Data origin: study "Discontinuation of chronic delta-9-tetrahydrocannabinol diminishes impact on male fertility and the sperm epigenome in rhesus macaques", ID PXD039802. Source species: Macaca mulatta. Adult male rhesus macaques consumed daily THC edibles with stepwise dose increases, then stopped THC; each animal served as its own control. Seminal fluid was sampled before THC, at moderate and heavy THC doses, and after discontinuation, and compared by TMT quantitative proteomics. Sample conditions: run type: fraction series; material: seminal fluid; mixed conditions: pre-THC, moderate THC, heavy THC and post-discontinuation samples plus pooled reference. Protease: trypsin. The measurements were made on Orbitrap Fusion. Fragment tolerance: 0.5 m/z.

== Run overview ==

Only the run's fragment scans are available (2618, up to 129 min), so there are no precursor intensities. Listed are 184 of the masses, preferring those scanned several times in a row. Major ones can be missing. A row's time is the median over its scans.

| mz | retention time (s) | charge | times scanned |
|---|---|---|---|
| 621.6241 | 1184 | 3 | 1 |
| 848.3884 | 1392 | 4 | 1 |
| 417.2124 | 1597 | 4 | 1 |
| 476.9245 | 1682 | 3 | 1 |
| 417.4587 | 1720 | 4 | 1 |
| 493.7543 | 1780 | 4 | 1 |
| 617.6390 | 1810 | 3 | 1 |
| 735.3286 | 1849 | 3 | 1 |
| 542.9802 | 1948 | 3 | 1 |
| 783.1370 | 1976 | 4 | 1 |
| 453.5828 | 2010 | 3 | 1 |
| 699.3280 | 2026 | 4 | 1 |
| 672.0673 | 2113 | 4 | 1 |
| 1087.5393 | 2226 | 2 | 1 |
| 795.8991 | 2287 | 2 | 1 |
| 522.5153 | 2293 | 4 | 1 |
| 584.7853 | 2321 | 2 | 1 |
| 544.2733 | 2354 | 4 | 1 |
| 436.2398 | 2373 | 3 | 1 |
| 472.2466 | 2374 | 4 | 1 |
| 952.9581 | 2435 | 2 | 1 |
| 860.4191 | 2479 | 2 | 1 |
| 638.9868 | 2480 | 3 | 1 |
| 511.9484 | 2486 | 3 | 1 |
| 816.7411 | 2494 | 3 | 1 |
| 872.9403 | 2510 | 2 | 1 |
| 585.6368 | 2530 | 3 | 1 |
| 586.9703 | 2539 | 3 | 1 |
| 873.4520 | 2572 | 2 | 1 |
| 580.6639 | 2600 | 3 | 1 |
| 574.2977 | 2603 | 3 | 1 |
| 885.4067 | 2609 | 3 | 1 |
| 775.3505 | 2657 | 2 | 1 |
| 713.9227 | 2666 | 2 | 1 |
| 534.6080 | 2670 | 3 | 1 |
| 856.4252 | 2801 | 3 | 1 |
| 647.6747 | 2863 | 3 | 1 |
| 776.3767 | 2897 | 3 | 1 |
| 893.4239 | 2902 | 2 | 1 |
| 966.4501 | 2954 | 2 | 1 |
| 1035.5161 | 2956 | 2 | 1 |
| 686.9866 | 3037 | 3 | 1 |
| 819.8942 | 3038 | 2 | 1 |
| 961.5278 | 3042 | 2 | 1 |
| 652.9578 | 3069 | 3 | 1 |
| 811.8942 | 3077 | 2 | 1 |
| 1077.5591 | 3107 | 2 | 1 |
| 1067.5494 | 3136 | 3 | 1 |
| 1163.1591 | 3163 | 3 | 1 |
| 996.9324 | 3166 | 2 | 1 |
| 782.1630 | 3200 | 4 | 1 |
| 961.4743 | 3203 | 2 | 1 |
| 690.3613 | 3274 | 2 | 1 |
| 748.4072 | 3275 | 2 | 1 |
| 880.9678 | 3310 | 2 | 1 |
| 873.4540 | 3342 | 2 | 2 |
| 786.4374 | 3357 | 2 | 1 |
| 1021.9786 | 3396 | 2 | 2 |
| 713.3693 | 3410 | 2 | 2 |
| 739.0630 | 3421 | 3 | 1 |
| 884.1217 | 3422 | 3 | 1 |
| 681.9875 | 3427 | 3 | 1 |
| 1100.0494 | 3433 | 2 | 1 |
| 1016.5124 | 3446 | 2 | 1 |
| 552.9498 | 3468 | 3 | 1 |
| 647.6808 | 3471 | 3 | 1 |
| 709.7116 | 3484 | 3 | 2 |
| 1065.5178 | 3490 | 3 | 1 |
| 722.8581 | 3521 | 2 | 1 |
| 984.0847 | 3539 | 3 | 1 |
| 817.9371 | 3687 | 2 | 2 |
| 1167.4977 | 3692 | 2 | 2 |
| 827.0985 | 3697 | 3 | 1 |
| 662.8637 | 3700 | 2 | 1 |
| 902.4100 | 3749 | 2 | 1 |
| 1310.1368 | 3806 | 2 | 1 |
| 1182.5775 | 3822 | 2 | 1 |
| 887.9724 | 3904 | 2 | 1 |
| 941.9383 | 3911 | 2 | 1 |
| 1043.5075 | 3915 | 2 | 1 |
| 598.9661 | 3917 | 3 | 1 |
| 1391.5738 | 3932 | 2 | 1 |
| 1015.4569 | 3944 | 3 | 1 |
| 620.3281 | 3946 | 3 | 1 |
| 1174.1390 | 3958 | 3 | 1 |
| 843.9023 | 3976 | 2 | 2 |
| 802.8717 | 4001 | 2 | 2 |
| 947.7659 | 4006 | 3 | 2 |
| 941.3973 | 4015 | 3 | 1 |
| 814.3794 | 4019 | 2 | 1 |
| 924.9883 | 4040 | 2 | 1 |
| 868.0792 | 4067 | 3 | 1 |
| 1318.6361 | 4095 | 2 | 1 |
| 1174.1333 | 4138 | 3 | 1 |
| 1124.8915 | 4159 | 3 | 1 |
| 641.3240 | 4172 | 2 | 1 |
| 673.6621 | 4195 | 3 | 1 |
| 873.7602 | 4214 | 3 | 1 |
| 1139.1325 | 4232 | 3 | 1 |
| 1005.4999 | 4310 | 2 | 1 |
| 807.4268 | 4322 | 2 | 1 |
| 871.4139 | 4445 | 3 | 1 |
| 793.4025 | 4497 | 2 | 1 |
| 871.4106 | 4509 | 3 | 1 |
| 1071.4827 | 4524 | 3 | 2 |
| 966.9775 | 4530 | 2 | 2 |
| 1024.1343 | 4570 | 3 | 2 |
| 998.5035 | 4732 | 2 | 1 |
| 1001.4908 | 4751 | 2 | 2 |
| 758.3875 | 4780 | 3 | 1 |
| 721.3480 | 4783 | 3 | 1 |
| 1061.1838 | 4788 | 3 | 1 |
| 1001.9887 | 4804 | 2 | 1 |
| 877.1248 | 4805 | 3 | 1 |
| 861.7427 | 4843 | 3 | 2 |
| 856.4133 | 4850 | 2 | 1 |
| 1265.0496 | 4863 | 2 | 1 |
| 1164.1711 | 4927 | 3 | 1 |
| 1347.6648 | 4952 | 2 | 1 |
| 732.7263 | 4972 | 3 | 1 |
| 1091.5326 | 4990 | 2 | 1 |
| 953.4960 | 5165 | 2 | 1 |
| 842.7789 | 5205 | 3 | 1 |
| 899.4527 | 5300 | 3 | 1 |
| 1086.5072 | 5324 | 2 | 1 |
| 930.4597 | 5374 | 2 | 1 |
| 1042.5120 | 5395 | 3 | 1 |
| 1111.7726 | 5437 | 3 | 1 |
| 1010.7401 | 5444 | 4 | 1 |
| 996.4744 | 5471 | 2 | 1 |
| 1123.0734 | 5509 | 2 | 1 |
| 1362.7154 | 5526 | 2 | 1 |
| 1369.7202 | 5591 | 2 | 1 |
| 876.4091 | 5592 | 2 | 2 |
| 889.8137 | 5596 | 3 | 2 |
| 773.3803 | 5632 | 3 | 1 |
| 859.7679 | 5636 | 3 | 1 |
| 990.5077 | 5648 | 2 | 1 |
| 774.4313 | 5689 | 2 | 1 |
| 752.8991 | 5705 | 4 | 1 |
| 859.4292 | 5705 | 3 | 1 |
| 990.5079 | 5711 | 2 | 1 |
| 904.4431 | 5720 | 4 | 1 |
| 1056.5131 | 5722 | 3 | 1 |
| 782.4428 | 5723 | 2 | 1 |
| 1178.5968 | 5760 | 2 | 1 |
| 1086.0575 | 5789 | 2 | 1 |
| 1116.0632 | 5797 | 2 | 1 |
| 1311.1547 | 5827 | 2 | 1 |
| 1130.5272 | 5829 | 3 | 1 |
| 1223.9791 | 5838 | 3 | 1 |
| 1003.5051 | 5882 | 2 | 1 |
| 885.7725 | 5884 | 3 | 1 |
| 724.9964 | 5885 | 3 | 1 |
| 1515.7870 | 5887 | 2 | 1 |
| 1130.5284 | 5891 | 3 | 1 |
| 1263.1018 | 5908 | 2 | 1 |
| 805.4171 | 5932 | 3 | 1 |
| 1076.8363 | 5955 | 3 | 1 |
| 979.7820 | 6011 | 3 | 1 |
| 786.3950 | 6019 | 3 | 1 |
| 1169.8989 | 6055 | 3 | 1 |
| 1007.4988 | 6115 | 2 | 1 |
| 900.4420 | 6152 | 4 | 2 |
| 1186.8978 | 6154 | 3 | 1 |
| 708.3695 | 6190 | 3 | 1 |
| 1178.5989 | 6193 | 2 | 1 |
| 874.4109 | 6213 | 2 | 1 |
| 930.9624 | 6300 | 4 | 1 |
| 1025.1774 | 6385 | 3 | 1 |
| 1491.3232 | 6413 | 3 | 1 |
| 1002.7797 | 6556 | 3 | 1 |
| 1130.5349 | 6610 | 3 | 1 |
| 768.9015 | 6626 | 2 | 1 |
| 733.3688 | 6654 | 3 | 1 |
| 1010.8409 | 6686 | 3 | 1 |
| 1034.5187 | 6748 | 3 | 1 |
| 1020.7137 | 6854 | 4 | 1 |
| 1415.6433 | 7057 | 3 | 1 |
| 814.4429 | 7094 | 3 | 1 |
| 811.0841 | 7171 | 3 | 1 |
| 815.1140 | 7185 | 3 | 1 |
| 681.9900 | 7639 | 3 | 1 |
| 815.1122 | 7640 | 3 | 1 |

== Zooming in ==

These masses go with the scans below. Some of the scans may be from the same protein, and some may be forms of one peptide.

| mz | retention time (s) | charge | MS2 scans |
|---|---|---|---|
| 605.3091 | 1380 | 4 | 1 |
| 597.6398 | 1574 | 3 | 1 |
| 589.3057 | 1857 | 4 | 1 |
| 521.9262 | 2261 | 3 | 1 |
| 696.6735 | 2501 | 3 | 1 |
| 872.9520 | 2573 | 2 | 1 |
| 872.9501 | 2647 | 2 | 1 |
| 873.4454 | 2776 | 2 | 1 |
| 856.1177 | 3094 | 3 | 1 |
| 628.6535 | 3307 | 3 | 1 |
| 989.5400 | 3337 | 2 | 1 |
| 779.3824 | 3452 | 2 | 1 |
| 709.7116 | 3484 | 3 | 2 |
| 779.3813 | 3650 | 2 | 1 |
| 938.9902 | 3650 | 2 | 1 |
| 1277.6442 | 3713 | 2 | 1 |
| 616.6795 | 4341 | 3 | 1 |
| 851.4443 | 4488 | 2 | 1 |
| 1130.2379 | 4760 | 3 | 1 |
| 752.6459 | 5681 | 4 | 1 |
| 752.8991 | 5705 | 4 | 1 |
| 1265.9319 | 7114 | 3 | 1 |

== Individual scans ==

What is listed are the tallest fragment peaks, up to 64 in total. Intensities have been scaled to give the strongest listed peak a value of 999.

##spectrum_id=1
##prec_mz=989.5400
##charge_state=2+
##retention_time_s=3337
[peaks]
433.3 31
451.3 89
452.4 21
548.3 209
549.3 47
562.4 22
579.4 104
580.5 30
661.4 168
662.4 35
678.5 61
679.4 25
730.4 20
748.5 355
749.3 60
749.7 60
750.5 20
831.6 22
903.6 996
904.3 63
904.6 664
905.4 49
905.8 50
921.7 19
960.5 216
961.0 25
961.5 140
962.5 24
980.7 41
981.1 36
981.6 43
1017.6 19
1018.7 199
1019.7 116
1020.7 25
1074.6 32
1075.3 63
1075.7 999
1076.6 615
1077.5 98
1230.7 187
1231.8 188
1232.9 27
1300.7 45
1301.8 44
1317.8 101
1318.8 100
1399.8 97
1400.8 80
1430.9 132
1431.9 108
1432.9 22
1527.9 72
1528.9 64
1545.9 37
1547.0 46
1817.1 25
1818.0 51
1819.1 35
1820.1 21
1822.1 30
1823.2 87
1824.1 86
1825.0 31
Possible peptides:
1. (tmtpro)-QDLSPDDPQVQK(tmtpro) 99%
Source protein: Cystatin E/M (CST6, A0A5F8AIP9)
Ions assigned: {"451.3": "y1", "452.4": "y1 isotope", "548.3": "b2", "549.3": "b2 isotope", "562.4": "y2-NH3", "579.4": "y2", "580.5": "y2 isotope", "661.4": "b3", "662.4": "b3 isotope", "678.5": "y3", "679.4": "y3 isotope", "730.4": "b4-H2O", "748.5": "b4", "749.3": "b4 isotope", "903.6": "y5", "960.5": "b6", "980.7": "precursor-H2O 2+", "1018.7": "y6", "1019.7": "y6 isotope", "1075.7": "b7", "1076.6": "b7 isotope", "1230.7": "y8", "1317.8": "y9", "1318.8": "y9 isotope", "1399.8": "b10", "1400.8": "b10 isotope", "1430.9": "y10", "1431.9": "y10 isotope", "1545.9": "y11"}

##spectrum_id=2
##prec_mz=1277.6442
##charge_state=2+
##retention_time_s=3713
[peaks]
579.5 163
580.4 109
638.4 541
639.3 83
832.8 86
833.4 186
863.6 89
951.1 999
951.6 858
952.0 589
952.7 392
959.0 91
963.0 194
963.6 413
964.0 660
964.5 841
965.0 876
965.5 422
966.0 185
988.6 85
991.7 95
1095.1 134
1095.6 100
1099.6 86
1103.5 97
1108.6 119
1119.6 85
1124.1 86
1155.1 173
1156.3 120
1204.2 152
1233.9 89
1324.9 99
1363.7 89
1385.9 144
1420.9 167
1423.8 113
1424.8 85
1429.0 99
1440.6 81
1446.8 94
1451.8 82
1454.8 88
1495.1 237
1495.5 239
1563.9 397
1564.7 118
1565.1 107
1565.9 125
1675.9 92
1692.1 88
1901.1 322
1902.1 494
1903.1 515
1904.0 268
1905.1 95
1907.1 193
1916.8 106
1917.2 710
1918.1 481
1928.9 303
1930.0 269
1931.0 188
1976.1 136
Possible peptides:
1. (tmtpro)-MSDPQQPAASEGATAAASPPPLR 90%
Source protein: Synaptic vesicle membrane protein VAT-1 homolog (VAT1, Q3I1S1)
Ions assigned: {"579.5": "y5", "638.4": "b3", "639.3": "b3 isotope", "863.6": "b5", "959.0": "y20 2+", "963.6": "a6 or y10-NH3", "991.7": "b6", "1108.6": "y12", "1324.9": "y14", "1446.8": "b11", "1563.9": "y17", "1564.7": "y17 isotope", "1675.9": "b14", "1692.1": "y18", "1917.2": "y20", "1918.1": "y20 isotope", "1976.1": "b18"}

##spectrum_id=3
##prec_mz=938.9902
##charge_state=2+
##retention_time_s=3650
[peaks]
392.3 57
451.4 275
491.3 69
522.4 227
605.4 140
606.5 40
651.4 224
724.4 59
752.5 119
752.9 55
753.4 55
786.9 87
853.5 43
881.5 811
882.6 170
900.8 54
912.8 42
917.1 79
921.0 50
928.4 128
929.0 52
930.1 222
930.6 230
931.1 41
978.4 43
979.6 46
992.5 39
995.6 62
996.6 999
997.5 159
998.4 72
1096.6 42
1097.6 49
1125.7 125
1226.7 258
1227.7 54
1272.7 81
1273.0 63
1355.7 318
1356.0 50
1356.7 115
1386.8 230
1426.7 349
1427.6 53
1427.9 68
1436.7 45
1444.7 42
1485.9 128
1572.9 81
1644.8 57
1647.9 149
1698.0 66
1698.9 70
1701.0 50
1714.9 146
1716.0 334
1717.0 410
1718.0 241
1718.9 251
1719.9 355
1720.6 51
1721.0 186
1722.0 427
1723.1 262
Possible peptides:
1. (tmtpro)-SVNFEDTEEAK(tmtpro) 99%
Source protein: Alpha-1-antitrypsin (SERPINA1, F6U0C8)
Ions assigned: {"392.3": "b1", "451.4": "y1", "491.3": "b2", "522.4": "y2", "605.4": "b3", "606.5": "b3 isotope", "651.4": "y3", "724.4": "a4", "752.5": "b4", "853.5": "a5", "881.5": "y5", "882.6": "y5 isotope", "930.1": "precursor-H2O 2+", "996.6": "y6", "997.5": "y6 isotope", "1097.6": "b7", "1125.7": "y7", "1226.7": "b8", "1227.7": "b8 isotope", "1272.7": "y8", "1355.7": "b9", "1386.8": "y9", "1426.7": "b10", "1427.6": "b10 isotope", "1485.9": "y10"}

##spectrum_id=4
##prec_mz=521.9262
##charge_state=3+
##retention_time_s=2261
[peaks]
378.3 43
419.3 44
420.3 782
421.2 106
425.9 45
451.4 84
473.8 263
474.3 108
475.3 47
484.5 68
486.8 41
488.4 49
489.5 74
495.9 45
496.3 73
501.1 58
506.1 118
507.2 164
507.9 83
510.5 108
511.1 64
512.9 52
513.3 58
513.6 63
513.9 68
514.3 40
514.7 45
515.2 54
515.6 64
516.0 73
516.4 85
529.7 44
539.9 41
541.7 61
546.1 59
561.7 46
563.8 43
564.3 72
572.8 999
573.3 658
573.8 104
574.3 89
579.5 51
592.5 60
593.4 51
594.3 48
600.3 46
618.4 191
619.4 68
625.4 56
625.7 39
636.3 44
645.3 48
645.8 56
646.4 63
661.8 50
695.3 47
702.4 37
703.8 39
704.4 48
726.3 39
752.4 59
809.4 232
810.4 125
Possible peptides:
1. (tmtpro)-DPTHGC(cam)GNFVR 99%
Source protein: Semaphorin-3C (SEMA3C, F7HNG1)
Ions assigned: {"420.3": "b1", "473.8": "y8 2+", "573.3": "y10 2+", "592.5": "y5", "618.4": "b3", "619.4": "b3 isotope", "752.4": "y6", "809.4": "y7", "810.4": "y7 isotope"}

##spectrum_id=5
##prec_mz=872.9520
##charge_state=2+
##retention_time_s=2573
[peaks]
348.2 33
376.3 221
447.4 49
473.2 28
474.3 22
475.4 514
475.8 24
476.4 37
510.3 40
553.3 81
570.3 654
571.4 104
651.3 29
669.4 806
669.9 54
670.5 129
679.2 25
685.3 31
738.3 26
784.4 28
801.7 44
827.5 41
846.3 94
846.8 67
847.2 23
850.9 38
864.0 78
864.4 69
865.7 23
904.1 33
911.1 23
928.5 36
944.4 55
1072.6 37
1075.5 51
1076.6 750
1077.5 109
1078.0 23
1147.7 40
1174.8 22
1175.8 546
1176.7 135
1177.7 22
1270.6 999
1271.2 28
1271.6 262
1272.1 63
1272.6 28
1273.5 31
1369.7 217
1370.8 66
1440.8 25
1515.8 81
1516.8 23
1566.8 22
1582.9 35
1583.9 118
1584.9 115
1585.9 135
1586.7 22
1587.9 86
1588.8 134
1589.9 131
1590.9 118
Possible peptides:
1. (tmtpro)-AVPTQC(cam)DVPPNSR 99%
Source protein: Lysosomal alpha-glucosidase (GAA, F7AD90)
Ions assigned: {"376.3": "y3 or b1", "447.4": "a2", "473.2": "y4", "475.4": "b2", "553.3": "y5-NH3", "570.3": "y5", "571.4": "y5 isotope", "669.4": "y6", "864.0": "precursor-H2O 2+", "1072.6": "y9", "1076.6": "b7", "1077.5": "b7 isotope", "1147.7": "a8", "1175.8": "b8", "1176.7": "b8 isotope", "1270.6": "y11", "1369.7": "y12 or b10"}

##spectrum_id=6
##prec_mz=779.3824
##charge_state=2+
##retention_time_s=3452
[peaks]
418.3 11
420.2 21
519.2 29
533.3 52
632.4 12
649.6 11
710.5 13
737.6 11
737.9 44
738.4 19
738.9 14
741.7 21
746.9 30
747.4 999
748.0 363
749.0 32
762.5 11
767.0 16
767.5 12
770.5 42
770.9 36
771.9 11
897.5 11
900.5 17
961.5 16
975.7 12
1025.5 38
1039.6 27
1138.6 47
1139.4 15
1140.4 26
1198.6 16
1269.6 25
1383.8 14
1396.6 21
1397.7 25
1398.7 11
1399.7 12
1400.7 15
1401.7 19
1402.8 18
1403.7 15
Possible peptides:
1. (tmtpro)-LDVM(ox)METENR 55%
2. (tmtpro)-LDVMM(ox)ETENR 30%
The site of the modification is ambiguous.
Source protein: Lysosomal alpha-glucosidase (GAA, F7AD90)
Ions assigned for the leading candidate: {"519.2": "y4", "533.3": "b2", "770.5": "precursor-H2O 2+", "1025.5": "y8", "1039.6": "b6", "1269.6": "b8"}

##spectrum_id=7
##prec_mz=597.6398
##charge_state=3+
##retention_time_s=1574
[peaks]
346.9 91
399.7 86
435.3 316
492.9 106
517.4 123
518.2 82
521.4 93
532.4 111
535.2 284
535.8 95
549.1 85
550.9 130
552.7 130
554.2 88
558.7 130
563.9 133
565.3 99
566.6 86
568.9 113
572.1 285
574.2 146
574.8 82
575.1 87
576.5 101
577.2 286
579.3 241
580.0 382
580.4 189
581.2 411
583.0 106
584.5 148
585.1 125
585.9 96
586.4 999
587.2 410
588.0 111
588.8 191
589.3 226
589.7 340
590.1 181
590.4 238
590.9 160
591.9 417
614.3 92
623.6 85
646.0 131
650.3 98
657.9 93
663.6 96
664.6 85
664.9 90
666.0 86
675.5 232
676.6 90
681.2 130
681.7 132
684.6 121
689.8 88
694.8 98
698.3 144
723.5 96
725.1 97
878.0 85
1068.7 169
Possible peptides: unknown

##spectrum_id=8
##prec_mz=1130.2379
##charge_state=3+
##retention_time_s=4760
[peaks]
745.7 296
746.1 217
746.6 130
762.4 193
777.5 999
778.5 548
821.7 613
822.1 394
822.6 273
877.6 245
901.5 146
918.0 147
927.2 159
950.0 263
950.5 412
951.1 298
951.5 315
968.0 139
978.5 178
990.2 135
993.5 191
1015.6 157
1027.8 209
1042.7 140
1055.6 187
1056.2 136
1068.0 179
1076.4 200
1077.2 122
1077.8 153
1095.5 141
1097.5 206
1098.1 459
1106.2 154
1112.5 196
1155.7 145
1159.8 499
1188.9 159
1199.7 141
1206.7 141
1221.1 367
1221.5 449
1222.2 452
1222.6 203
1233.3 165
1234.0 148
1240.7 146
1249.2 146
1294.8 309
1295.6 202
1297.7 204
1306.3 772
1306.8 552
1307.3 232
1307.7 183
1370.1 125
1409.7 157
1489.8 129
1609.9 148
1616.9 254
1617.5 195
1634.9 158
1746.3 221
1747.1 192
Possible peptides:
1. (tmtpro)-SLQETDK(tmtpro)ITEVQEEQEDPYLNDR as its M+1 isotope 45%
Source protein: Fibulin-1 (FBLN1, F6PLV7), if the peptide is right
Ions assigned: {"762.4": "b4", "777.5": "y6", "778.5": "y6 isotope", "877.6": "b10 2+", "918.0": "b11-H2O 2+", "927.2": "b11 2+", "978.5": "b6", "1055.6": "b13 2+", "1306.3": "b17 2+", "1634.9": "y13"}

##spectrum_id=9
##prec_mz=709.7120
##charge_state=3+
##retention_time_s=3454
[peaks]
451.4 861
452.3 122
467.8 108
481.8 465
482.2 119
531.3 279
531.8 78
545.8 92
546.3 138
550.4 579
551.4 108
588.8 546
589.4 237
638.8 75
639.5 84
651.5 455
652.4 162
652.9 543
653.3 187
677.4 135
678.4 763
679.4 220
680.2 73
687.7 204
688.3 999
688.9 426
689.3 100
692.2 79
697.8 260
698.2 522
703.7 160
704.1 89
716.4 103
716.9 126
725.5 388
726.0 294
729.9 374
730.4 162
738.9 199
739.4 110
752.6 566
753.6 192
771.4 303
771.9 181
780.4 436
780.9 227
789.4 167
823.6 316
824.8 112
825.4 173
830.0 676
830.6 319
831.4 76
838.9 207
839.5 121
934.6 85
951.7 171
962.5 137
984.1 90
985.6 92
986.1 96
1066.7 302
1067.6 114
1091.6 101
Possible peptides:
1. (tmtpro)-EEDFHVDQATTVK(tmtpro) 99%
Source protein: Alpha-1-antitrypsin (SERPINA1, F6U0C8)
Ions assigned: {"451.4": "y1", "452.3": "y1 isotope", "481.8": "b5 2+", "531.3": "b6 2+", "550.4": "y2", "551.4": "y2 isotope", "588.8": "b7 2+", "651.5": "y3", "652.4": "y3 isotope", "652.9": "b8 2+", "678.4": "b3", "679.4": "b3 isotope", "688.3": "b9 2+", "725.5": "y10 2+", "738.9": "b10 2+", "752.6": "y4", "753.6": "y4 isotope", "789.4": "b11 2+", "823.6": "y5", "824.8": "y5 isotope", "825.4": "b4", "838.9": "b12 2+", "951.7": "y6", "962.5": "b5", "1066.7": "y7", "1067.6": "y7 isotope"}

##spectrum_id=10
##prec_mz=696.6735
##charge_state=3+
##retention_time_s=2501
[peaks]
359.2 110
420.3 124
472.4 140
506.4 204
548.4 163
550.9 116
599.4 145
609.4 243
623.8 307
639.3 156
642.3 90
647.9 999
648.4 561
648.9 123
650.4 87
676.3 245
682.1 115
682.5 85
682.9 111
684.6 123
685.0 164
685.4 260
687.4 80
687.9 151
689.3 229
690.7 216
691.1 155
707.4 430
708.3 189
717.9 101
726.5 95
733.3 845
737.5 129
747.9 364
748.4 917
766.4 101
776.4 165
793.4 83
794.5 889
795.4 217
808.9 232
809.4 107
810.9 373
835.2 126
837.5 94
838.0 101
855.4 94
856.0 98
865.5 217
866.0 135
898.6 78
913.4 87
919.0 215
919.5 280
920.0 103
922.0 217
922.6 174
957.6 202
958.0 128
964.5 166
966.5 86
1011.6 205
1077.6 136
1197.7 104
Possible peptides:
1. (tmtpro)-DASESPGENC(cam)QHLLAR 99%
Source protein: Tetratricopeptide repeat protein 38 (TTC38, F7GB02)
Ions assigned: {"359.2": "y3", "420.3": "b1", "472.4": "y4", "506.4": "y8 2+", "599.4": "y10 2+", "609.4": "y5", "647.9": "y11 2+", "689.3": "b4-H2O", "707.4": "b4", "708.3": "b4 isotope", "737.5": "y6", "776.4": "b5-H2O", "794.5": "b5", "795.4": "b5 isotope", "808.9": "b12 2+", "835.2": "y15 2+", "865.5": "b13 2+", "922.0": "b14 2+", "957.6": "b15 2+", "1011.6": "y8", "1077.6": "b8", "1197.7": "y10"}

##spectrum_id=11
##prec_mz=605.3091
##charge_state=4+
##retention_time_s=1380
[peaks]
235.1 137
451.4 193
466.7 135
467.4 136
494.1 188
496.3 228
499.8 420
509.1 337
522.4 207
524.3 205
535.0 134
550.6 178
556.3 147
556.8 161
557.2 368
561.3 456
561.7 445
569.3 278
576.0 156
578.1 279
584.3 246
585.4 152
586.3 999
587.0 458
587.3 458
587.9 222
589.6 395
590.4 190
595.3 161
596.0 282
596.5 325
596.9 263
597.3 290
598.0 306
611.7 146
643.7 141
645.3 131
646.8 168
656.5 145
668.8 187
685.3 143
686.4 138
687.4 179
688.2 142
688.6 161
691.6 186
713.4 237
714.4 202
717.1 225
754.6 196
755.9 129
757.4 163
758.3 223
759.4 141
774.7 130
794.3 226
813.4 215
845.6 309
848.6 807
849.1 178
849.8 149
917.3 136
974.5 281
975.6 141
Possible peptides:
1. (tmtpro)-QQGASRPGPQNAQAHPGC(cam)PR 90%
Source protein: Lysosomal alpha-glucosidase (GAA, F7AD90)
Ions assigned: {"561.3": "b2", "569.3": "y5-NH3", "586.3": "y5", "590.4": "a3", "656.5": "b10 2+", "713.4": "b11 2+", "794.3": "y7", "848.6": "b14 2+", "917.3": "b15 2+"}

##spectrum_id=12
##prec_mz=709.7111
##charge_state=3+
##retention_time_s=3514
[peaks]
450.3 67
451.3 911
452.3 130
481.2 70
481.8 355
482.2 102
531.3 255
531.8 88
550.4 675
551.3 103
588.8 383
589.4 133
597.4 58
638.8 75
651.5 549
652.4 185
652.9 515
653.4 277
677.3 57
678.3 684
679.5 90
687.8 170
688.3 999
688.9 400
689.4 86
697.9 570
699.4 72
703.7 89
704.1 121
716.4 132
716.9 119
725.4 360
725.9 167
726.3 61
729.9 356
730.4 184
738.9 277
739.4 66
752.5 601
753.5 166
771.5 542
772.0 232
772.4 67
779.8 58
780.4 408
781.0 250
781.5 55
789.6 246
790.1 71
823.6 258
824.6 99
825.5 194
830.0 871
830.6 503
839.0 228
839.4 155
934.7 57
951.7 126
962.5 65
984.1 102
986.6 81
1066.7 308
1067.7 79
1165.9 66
The same precursor as scan 9. Recurring here: scan 9's y1, y2, y3, y4, y5, y6, y7 and y10 2+.
Possible peptides:
1. (tmtpro)-EEDFHVDQATTVK(tmtpro) 99%
Source protein: Alpha-1-antitrypsin (SERPINA1, F6U0C8)
Ions assigned: {"451.3": "y1", "452.3": "y1 isotope", "481.8": "b5 2+", "531.3": "b6 2+", "550.4": "y2", "551.3": "y2 isotope", "588.8": "b7 2+", "651.5": "y3", "652.4": "y3 isotope", "652.9": "b8 2+", "678.3": "b3", "688.3": "b9 2+", "704.1": "precursor-H2O 3+", "716.4": "y10-H2O 2+", "725.4": "y10 2+", "729.9": "b10-H2O 2+", "738.9": "b10 2+", "752.5": "y4", "753.5": "y4 isotope", "780.4": "b11-H2O 2+", "789.6": "b11 2+", "823.6": "y5", "824.6": "y5 isotope", "825.5": "b4", "951.7": "y6", "962.5": "b5", "1066.7": "y7", "1067.7": "y7 isotope"}

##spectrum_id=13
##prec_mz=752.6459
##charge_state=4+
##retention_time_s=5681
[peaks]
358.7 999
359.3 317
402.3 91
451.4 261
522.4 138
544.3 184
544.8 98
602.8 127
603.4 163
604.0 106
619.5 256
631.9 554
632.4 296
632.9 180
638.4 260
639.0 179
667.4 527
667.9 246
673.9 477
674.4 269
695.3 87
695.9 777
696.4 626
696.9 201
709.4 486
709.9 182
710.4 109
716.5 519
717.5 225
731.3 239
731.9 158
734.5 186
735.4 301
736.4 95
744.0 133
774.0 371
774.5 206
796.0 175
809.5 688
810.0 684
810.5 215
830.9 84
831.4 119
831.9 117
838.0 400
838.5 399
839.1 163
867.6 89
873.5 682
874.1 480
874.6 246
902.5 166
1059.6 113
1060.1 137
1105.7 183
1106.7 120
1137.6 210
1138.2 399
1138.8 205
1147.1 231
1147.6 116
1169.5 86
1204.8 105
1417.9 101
Possible peptides:
1. (tmtpro)-EVTEAATVVAAAEAGAGEDASSPPAK(tmtpro) 99%
Source protein: Synaptic vesicle membrane protein VAT-1 homolog (VAT1, Q3I1S1)
Ions assigned: {"358.7": "y4 2+", "402.3": "y5 2+", "451.4": "y1", "522.4": "y2", "619.5": "y3", "631.9": "y10 2+", "667.4": "y11 2+", "695.9": "y12 2+", "716.5": "y4", "717.5": "y4 isotope", "731.3": "y13 2+", "774.0": "b13 2+", "796.0": "y14 2+", "809.5": "b14 2+", "831.4": "y15 2+", "838.0": "b15 2+", "873.5": "b16 2+", "1059.6": "b20 2+ or y8-NH3", "1105.7": "b8", "1106.7": "b8 isotope", "1137.6": "b22-H2O 2+", "1204.8": "b9", "1417.9": "b12"}

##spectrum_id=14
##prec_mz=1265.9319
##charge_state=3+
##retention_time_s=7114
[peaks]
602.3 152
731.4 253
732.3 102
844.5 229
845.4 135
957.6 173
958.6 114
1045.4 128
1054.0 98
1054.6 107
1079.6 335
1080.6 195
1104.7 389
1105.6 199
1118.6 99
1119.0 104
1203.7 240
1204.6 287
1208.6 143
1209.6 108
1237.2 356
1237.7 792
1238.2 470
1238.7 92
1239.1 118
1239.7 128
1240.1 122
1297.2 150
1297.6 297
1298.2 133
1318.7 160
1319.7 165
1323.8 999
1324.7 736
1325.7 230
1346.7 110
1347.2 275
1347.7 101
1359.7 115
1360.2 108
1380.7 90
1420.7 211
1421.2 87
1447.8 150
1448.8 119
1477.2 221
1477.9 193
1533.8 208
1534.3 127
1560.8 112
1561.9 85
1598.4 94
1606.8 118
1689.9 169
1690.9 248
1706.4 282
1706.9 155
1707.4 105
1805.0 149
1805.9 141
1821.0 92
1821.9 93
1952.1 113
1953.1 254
Possible peptides:
1. (tmtpro)-LVC(cam)SVTDEDGPETHFDELEDVFLLETDNPR 99%
Source protein: Semaphorin-3C (SEMA3C, F7HNG1)
Ions assigned: {"602.3": "y5", "731.4": "y6", "732.3": "y6 isotope", "844.5": "y7", "845.4": "y7 isotope", "957.6": "y8", "958.6": "y8 isotope", "1045.4": "y17 2+ or b16-H2O 2+", "1054.0": "b16 2+", "1079.6": "b7", "1080.6": "b7 isotope", "1104.7": "y9", "1105.6": "y9 isotope", "1118.6": "b17 2+", "1203.7": "y10", "1208.6": "b8 or y20 2+", "1237.2": "y21 2+", "1239.7": "b19 2+", "1297.2": "b20 2+", "1318.7": "y11", "1319.7": "y11 isotope", "1323.8": "b9", "1324.7": "b9 isotope", "1346.7": "b21 2+", "1380.7": "b10", "1447.8": "y12", "1448.8": "y12 isotope", "1477.9": "b11", "1560.8": "y13", "1561.9": "y13 isotope", "1606.8": "b12", "1689.9": "y14", "1805.0": "y15", "1805.9": "y15 isotope", "1952.1": "y16"}

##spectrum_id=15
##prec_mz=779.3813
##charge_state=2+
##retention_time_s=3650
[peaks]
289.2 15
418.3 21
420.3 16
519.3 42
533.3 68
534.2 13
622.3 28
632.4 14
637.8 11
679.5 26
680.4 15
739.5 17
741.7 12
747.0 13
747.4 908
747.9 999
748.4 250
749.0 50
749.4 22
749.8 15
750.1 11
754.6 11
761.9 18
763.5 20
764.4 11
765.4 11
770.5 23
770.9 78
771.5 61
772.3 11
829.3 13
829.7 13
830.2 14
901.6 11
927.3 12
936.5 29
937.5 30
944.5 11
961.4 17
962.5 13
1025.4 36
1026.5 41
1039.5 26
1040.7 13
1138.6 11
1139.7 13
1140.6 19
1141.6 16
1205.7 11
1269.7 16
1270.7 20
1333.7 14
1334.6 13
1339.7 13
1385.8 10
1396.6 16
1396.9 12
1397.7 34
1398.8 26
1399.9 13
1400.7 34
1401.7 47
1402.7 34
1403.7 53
Possible peptides:
1. (tmtpro)-LDVMM(ox)ETENR 75%
2. (tmtpro)-LDVM(ox)METENR 10%
The site of the modification is ambiguous.
Source protein: Lysosomal alpha-glucosidase (GAA, F7AD90)
Ions assigned for the leading candidate: {"519.3": "y4", "533.3": "b2", "534.2": "b2 isotope", "770.5": "precursor-H2O 2+", "1025.4": "y8", "1039.5": "b6", "1040.7": "b6 isotope"}

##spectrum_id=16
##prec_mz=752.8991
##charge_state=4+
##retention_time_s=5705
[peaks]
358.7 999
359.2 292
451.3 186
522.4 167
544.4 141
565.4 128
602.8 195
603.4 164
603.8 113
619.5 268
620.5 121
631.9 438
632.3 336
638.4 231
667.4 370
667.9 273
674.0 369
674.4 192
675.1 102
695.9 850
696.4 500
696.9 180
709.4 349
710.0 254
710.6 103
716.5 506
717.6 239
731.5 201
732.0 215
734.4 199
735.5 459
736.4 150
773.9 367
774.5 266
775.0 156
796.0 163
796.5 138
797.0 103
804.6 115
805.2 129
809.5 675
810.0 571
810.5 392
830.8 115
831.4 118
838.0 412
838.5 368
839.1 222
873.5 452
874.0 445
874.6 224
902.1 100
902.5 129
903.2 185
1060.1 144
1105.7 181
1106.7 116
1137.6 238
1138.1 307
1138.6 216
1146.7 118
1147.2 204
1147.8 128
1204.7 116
Possible peptides:
1. (tmtpro)-EVTEAATVVAAAEAGAGEDASSPPAK(tmtpro) as its M+1 isotope 99%
Source protein: Synaptic vesicle membrane protein VAT-1 homolog (VAT1, Q3I1S1)
Ions assigned: {"451.3": "y1", "522.4": "y2", "619.5": "y3", "620.5": "y3 isotope", "631.9": "y10 2+", "667.4": "y11 2+", "695.9": "y12 2+", "716.5": "y4", "717.6": "y4 isotope", "731.5": "y13 2+", "773.9": "b13 2+", "796.0": "y14 2+", "809.5": "b14 2+", "831.4": "y15 2+", "838.0": "b15 2+", "873.5": "b16 2+", "902.1": "b17 2+", "1105.7": "b8", "1106.7": "b8 isotope", "1137.6": "b22-H2O 2+", "1146.7": "b22 2+", "1204.7": "b9"}

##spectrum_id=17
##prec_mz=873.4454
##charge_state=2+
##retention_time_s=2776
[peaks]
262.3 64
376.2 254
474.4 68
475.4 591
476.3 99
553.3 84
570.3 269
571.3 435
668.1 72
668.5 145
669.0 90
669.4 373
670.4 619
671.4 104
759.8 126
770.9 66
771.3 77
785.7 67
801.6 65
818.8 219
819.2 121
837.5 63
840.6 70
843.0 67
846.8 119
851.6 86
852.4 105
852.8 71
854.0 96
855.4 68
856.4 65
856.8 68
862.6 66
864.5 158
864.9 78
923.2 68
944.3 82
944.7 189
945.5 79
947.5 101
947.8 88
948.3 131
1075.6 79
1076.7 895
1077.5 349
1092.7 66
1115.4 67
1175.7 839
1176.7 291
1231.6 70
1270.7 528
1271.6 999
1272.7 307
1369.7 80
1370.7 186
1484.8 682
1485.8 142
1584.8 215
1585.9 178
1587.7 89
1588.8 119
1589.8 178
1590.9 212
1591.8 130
Against scan 5, this peptide measures about 0.99 Da heavier. The peaks in common include scan 5's b2, b7 and b8.
Possible peptides:
1. (tmtpro)-AVPTQC(cam)DVPPN(deam)SR 99%
Source protein: Lysosomal alpha-glucosidase (GAA, F7AD90)
Ions assigned: {"262.3": "y2", "376.2": "b1", "474.4": "y4", "475.4": "b2", "476.3": "b2 isotope", "553.3": "y5-H2O", "571.3": "y5", "670.4": "y6", "671.4": "y6 isotope", "801.6": "b5", "864.5": "precursor-H2O 2+", "1076.7": "b7", "1077.5": "b7 isotope", "1175.7": "b8", "1176.7": "b8 isotope", "1271.6": "y11", "1369.7": "b10", "1370.7": "y12", "1484.8": "b11", "1485.8": "b11 isotope"}

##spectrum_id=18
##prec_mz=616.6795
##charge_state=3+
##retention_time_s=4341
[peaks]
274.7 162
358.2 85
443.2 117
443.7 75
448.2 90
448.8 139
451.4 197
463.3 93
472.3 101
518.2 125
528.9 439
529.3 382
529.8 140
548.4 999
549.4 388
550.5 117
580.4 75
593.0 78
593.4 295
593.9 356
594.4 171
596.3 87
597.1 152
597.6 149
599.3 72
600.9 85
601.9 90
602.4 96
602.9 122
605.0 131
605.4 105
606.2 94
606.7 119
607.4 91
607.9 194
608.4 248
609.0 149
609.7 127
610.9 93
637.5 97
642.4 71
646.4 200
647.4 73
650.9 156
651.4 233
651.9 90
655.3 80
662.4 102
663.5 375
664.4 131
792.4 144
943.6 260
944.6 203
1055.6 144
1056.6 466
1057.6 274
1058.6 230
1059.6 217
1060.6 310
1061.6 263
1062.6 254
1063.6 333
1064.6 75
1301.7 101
Possible peptides:
1. (tmtpro)-PEDPSLLEDPK(tmtpro) 99%
Source protein: Aldo-keto reductase family 1 member B10 (AKR1B10, H9EX79)
Ions assigned: {"274.7": "y2 2+", "451.4": "y1", "463.3": "b6-H2O 2+", "472.3": "b6 2+", "528.9": "b7 2+", "548.4": "y2", "549.4": "y2 isotope", "593.0": "y8-H2O 2+", "601.9": "y8 2+", "646.4": "b3", "647.4": "b3 isotope", "663.5": "y3", "664.4": "y3 isotope", "792.4": "y4", "943.6": "b6", "1056.6": "b7", "1057.6": "b7 isotope"}

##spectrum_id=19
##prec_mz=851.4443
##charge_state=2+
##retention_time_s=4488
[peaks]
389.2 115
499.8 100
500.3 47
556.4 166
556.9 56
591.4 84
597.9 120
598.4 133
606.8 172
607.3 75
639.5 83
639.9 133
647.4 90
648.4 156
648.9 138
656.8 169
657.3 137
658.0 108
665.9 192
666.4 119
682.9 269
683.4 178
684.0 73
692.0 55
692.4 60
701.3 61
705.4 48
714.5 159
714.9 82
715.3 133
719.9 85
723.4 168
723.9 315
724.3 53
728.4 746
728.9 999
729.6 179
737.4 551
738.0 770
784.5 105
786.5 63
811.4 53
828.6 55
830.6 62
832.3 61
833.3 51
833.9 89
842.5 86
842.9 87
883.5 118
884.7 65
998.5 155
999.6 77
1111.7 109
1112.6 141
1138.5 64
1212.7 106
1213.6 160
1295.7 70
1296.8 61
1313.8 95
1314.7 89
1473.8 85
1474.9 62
Possible peptides:
1. (tmtpro)-VAGDHVDLTTC(cam)PL 99%
Source protein: Cystatin E/M (CST6, A0A5F8AIP9)
Ions assigned: {"389.2": "y3", "499.8": "b7 2+", "556.4": "b8 2+", "591.4": "y5", "606.8": "b9 2+", "647.4": "b4", "657.3": "b10 2+", "728.4": "b11-H2O 2+", "737.4": "b11 2+", "784.5": "b5", "842.5": "precursor-H2O 2+", "883.5": "b6", "884.7": "b6 isotope", "998.5": "b7", "999.6": "b7 isotope", "1111.7": "b8", "1212.7": "b9", "1295.7": "b10-H2O", "1296.8": "b10-H2O isotope", "1313.8": "b10", "1314.7": "b10 isotope", "1473.8": "b11", "1474.9": "b11 isotope"}

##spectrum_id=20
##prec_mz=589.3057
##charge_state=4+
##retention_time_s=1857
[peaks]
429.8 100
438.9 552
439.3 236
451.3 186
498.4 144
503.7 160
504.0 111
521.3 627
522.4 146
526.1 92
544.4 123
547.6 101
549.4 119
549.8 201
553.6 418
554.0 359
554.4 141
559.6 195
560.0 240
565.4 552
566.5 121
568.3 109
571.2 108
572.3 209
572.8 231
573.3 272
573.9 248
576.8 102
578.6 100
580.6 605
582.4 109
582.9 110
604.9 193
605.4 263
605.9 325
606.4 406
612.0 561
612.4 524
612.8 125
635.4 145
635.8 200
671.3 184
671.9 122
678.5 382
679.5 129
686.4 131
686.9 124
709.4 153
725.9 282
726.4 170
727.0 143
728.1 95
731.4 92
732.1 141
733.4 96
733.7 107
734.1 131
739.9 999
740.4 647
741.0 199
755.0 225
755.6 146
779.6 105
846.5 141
Possible peptides:
1. (tmtpro)-TDTSHHDQDHPTLNK(tmtpro) 99%
Source protein: Alpha-1-antitrypsin (SERPINA1, F6U0C8)
Ions assigned: {"438.9": "y5 2+", "451.3": "y1", "521.3": "b2", "522.4": "b2 isotope", "565.4": "y2", "566.5": "y2 isotope", "612.0": "y13 3+", "678.5": "y3", "679.5": "y3 isotope", "686.4": "y9 2+", "709.4": "b4", "739.9": "b10 2+", "755.0": "y10 2+", "779.6": "y4", "846.5": "b5"}

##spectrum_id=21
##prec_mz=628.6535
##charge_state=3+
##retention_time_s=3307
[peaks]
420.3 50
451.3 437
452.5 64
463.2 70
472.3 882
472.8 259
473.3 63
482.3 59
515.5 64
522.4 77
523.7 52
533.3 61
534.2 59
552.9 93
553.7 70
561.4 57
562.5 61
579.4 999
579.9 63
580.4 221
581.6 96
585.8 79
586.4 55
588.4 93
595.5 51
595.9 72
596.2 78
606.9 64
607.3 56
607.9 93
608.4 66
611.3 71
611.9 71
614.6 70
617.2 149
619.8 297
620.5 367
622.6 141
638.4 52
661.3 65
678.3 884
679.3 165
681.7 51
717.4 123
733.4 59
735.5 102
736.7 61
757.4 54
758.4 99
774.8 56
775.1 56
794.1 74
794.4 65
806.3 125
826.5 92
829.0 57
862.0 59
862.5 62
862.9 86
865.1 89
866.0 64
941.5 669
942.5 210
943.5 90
Possible peptides:
1. (tmtpro)-DVFC(cam)DPEEHK(tmtpro) 95%
Source protein: Opticin (EGK_01778, G7MEW1)
Ions assigned: {"451.3": "y1", "452.5": "y1 isotope", "472.3": "y5 2+", "588.4": "y2", "638.4": "a3", "717.4": "y3", "826.5": "b4", "941.5": "b5", "942.5": "b5 isotope"}

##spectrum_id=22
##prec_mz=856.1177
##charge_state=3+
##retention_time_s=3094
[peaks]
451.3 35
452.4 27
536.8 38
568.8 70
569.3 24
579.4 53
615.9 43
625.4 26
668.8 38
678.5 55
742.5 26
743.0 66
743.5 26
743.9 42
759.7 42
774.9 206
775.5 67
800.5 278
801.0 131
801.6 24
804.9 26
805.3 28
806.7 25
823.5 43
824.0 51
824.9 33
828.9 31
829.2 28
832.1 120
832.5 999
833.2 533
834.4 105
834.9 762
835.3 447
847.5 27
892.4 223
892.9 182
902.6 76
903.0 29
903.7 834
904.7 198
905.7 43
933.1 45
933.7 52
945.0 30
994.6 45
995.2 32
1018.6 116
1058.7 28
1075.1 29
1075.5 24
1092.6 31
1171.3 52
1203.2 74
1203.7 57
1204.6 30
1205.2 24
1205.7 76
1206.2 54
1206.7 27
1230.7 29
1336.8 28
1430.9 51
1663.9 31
Compared with scan 1, the neutral mass is about 588.27 Da heavier. Shared peaks include scan 1's y1, y2, y3, y5, y6, y8 and y10. Shifted by that mass: that scan's b4 to 1336.8 (b9 here), b7 to 1663.9 (b12 here).
Possible peptides:
1. (tmtpro)-M(ox)VGERQDLSPDDPQVQK(tmtpro) 99%
Source protein: Cystatin E/M (CST6, A0A5F8AIP9)
Ions assigned: {"451.3": "y1", "568.8": "b7 2+", "579.4": "y2", "615.9": "y8 2+", "625.4": "b8 2+", "668.8": "b9 2+", "678.5": "y3", "774.9": "b11 2+", "806.7": "y4", "832.5": "b12 2+", "903.7": "y5", "904.7": "y5 isotope", "945.0": "b14 2+", "994.6": "b15 2+", "1018.6": "y6", "1230.7": "y8", "1336.8": "b9", "1430.9": "y10", "1663.9": "b12"}

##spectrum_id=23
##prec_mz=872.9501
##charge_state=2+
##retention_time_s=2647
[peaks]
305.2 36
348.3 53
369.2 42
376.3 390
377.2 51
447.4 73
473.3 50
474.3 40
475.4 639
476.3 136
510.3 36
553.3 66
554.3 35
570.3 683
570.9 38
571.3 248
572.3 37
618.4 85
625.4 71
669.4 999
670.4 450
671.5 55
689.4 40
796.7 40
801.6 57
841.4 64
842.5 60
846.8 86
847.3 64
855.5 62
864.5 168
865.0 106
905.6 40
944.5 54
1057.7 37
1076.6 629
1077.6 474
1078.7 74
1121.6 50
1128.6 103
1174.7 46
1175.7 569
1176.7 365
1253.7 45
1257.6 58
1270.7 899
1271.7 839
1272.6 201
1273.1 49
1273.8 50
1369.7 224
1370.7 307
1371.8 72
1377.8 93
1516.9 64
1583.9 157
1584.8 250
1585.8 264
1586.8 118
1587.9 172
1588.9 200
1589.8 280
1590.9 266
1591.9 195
Same precursor as scan 5. Recurring here: scan 5's b2, b7, b8, y4, y5, y6 and y11.
Possible peptides:
1. (tmtpro)-AVPTQC(cam)DVPPNSR 99%
Source protein: Lysosomal alpha-glucosidase (GAA, F7AD90)
Ions assigned: {"348.3": "a1", "376.3": "y3 or b1", "447.4": "a2", "473.3": "y4", "475.4": "b2", "476.3": "b2 isotope", "553.3": "y5-NH3", "570.3": "y5", "669.4": "y6", "670.4": "y6 isotope", "801.6": "b5", "1076.6": "b7", "1077.6": "b7 isotope", "1175.7": "b8", "1176.7": "b8 isotope", "1253.7": "y11-NH3", "1270.7": "y11", "1271.7": "y11 isotope", "1369.7": "y12 or b10"}

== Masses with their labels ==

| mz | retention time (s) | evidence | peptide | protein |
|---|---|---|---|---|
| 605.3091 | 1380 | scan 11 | (tmtpro)-QQGASRPGPQNAQAHPGC(cam)PR | GAA |
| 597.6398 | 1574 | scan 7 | unlabelled | - |
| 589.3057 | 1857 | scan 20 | (tmtpro)-TDTSHHDQDHPTLNK(tmtpro) | SERPINA1 |
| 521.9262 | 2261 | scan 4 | (tmtpro)-DPTHGC(cam)GNFVR | SEMA3C |
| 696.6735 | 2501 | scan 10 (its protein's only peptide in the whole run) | (tmtpro)-DASESPGENC(cam)QHLLAR | TTC38 (rests on one peptide) |
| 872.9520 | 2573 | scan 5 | (tmtpro)-AVPTQC(cam)DVPPNSR | GAA |
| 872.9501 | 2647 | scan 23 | (tmtpro)-AVPTQC(cam)DVPPNSR | GAA |
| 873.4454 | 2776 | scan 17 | (tmtpro)-AVPTQC(cam)DVPPN(deam)SR | GAA |
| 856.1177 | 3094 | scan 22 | (tmtpro)-M(ox)VGERQDLSPDDPQVQK(tmtpro) | CST6 |
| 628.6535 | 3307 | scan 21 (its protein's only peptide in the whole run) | (tmtpro)-DVFC(cam)DPEEHK(tmtpro) | Opticin (G7MEW1) (rests on one peptide) |
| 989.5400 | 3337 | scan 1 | (tmtpro)-QDLSPDDPQVQK(tmtpro) | CST6 |
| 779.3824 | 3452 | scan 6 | (tmtpro)-LDVM(ox)METENR (site uncertain) | GAA |
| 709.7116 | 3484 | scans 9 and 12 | (tmtpro)-EEDFHVDQATTVK(tmtpro) | SERPINA1 |
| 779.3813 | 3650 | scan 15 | (tmtpro)-LDVMM(ox)ETENR (site uncertain) | GAA |
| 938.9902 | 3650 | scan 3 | (tmtpro)-SVNFEDTEEAK(tmtpro) | SERPINA1 |
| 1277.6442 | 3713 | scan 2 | (tmtpro)-MSDPQQPAASEGATAAASPPPLR | VAT1 |
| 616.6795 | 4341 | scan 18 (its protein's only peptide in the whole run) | (tmtpro)-PEDPSLLEDPK(tmtpro) | AKR1B10 (rests on one peptide) |
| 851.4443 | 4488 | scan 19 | (tmtpro)-VAGDHVDLTTC(cam)PL | CST6 |
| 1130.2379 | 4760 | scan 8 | (tmtpro)-SLQETDK(tmtpro)ITEVQEEQEDPYLNDR as its M+1 isotope (only a guess) | FBLN1, if the peptide is right |
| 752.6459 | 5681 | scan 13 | (tmtpro)-EVTEAATVVAAAEAGAGEDASSPPAK(tmtpro) | VAT1 |
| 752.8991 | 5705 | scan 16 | (tmtpro)-EVTEAATVVAAAEAGAGEDASSPPAK(tmtpro) as its M+1 isotope | VAT1 |
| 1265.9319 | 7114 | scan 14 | (tmtpro)-LVC(cam)SVTDEDGPETHFDELEDVFLLETDNPR | SEMA3C |

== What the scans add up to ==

- Scans 1, 19 and 22: 3 peptides of Cystatin E/M (CST6, A0A5F8AIP9). These scans cover residues 42-58 and 111-123 of its 157 residues.
- Scans 2, 13 and 16: 2 peptides of Synaptic vesicle membrane protein VAT-1 homolog (VAT1, Q3I1S1). These scans cover residues 6-31 and 35-57 of its 401 residues.
- Scans 3, 9, 12 and 20: 3 peptides of Alpha-1-antitrypsin (SERPINA1, F6U0C8). These scans cover residues 75-89, 208-218 and 269-281 of its 458 residues.
- Scans 4 and 14: 2 peptides of Semaphorin-3C (SEMA3C, F7HNG1). These scans cover residues 107-117 and 288-317 of its 751 residues.
- Scans 5, 6, 11, 15, 17 and 23: 3 peptides of Lysosomal alpha-glucosidase (GAA, F7AD90). These scans cover residues 57-89 and 169-178 of its 952 residues.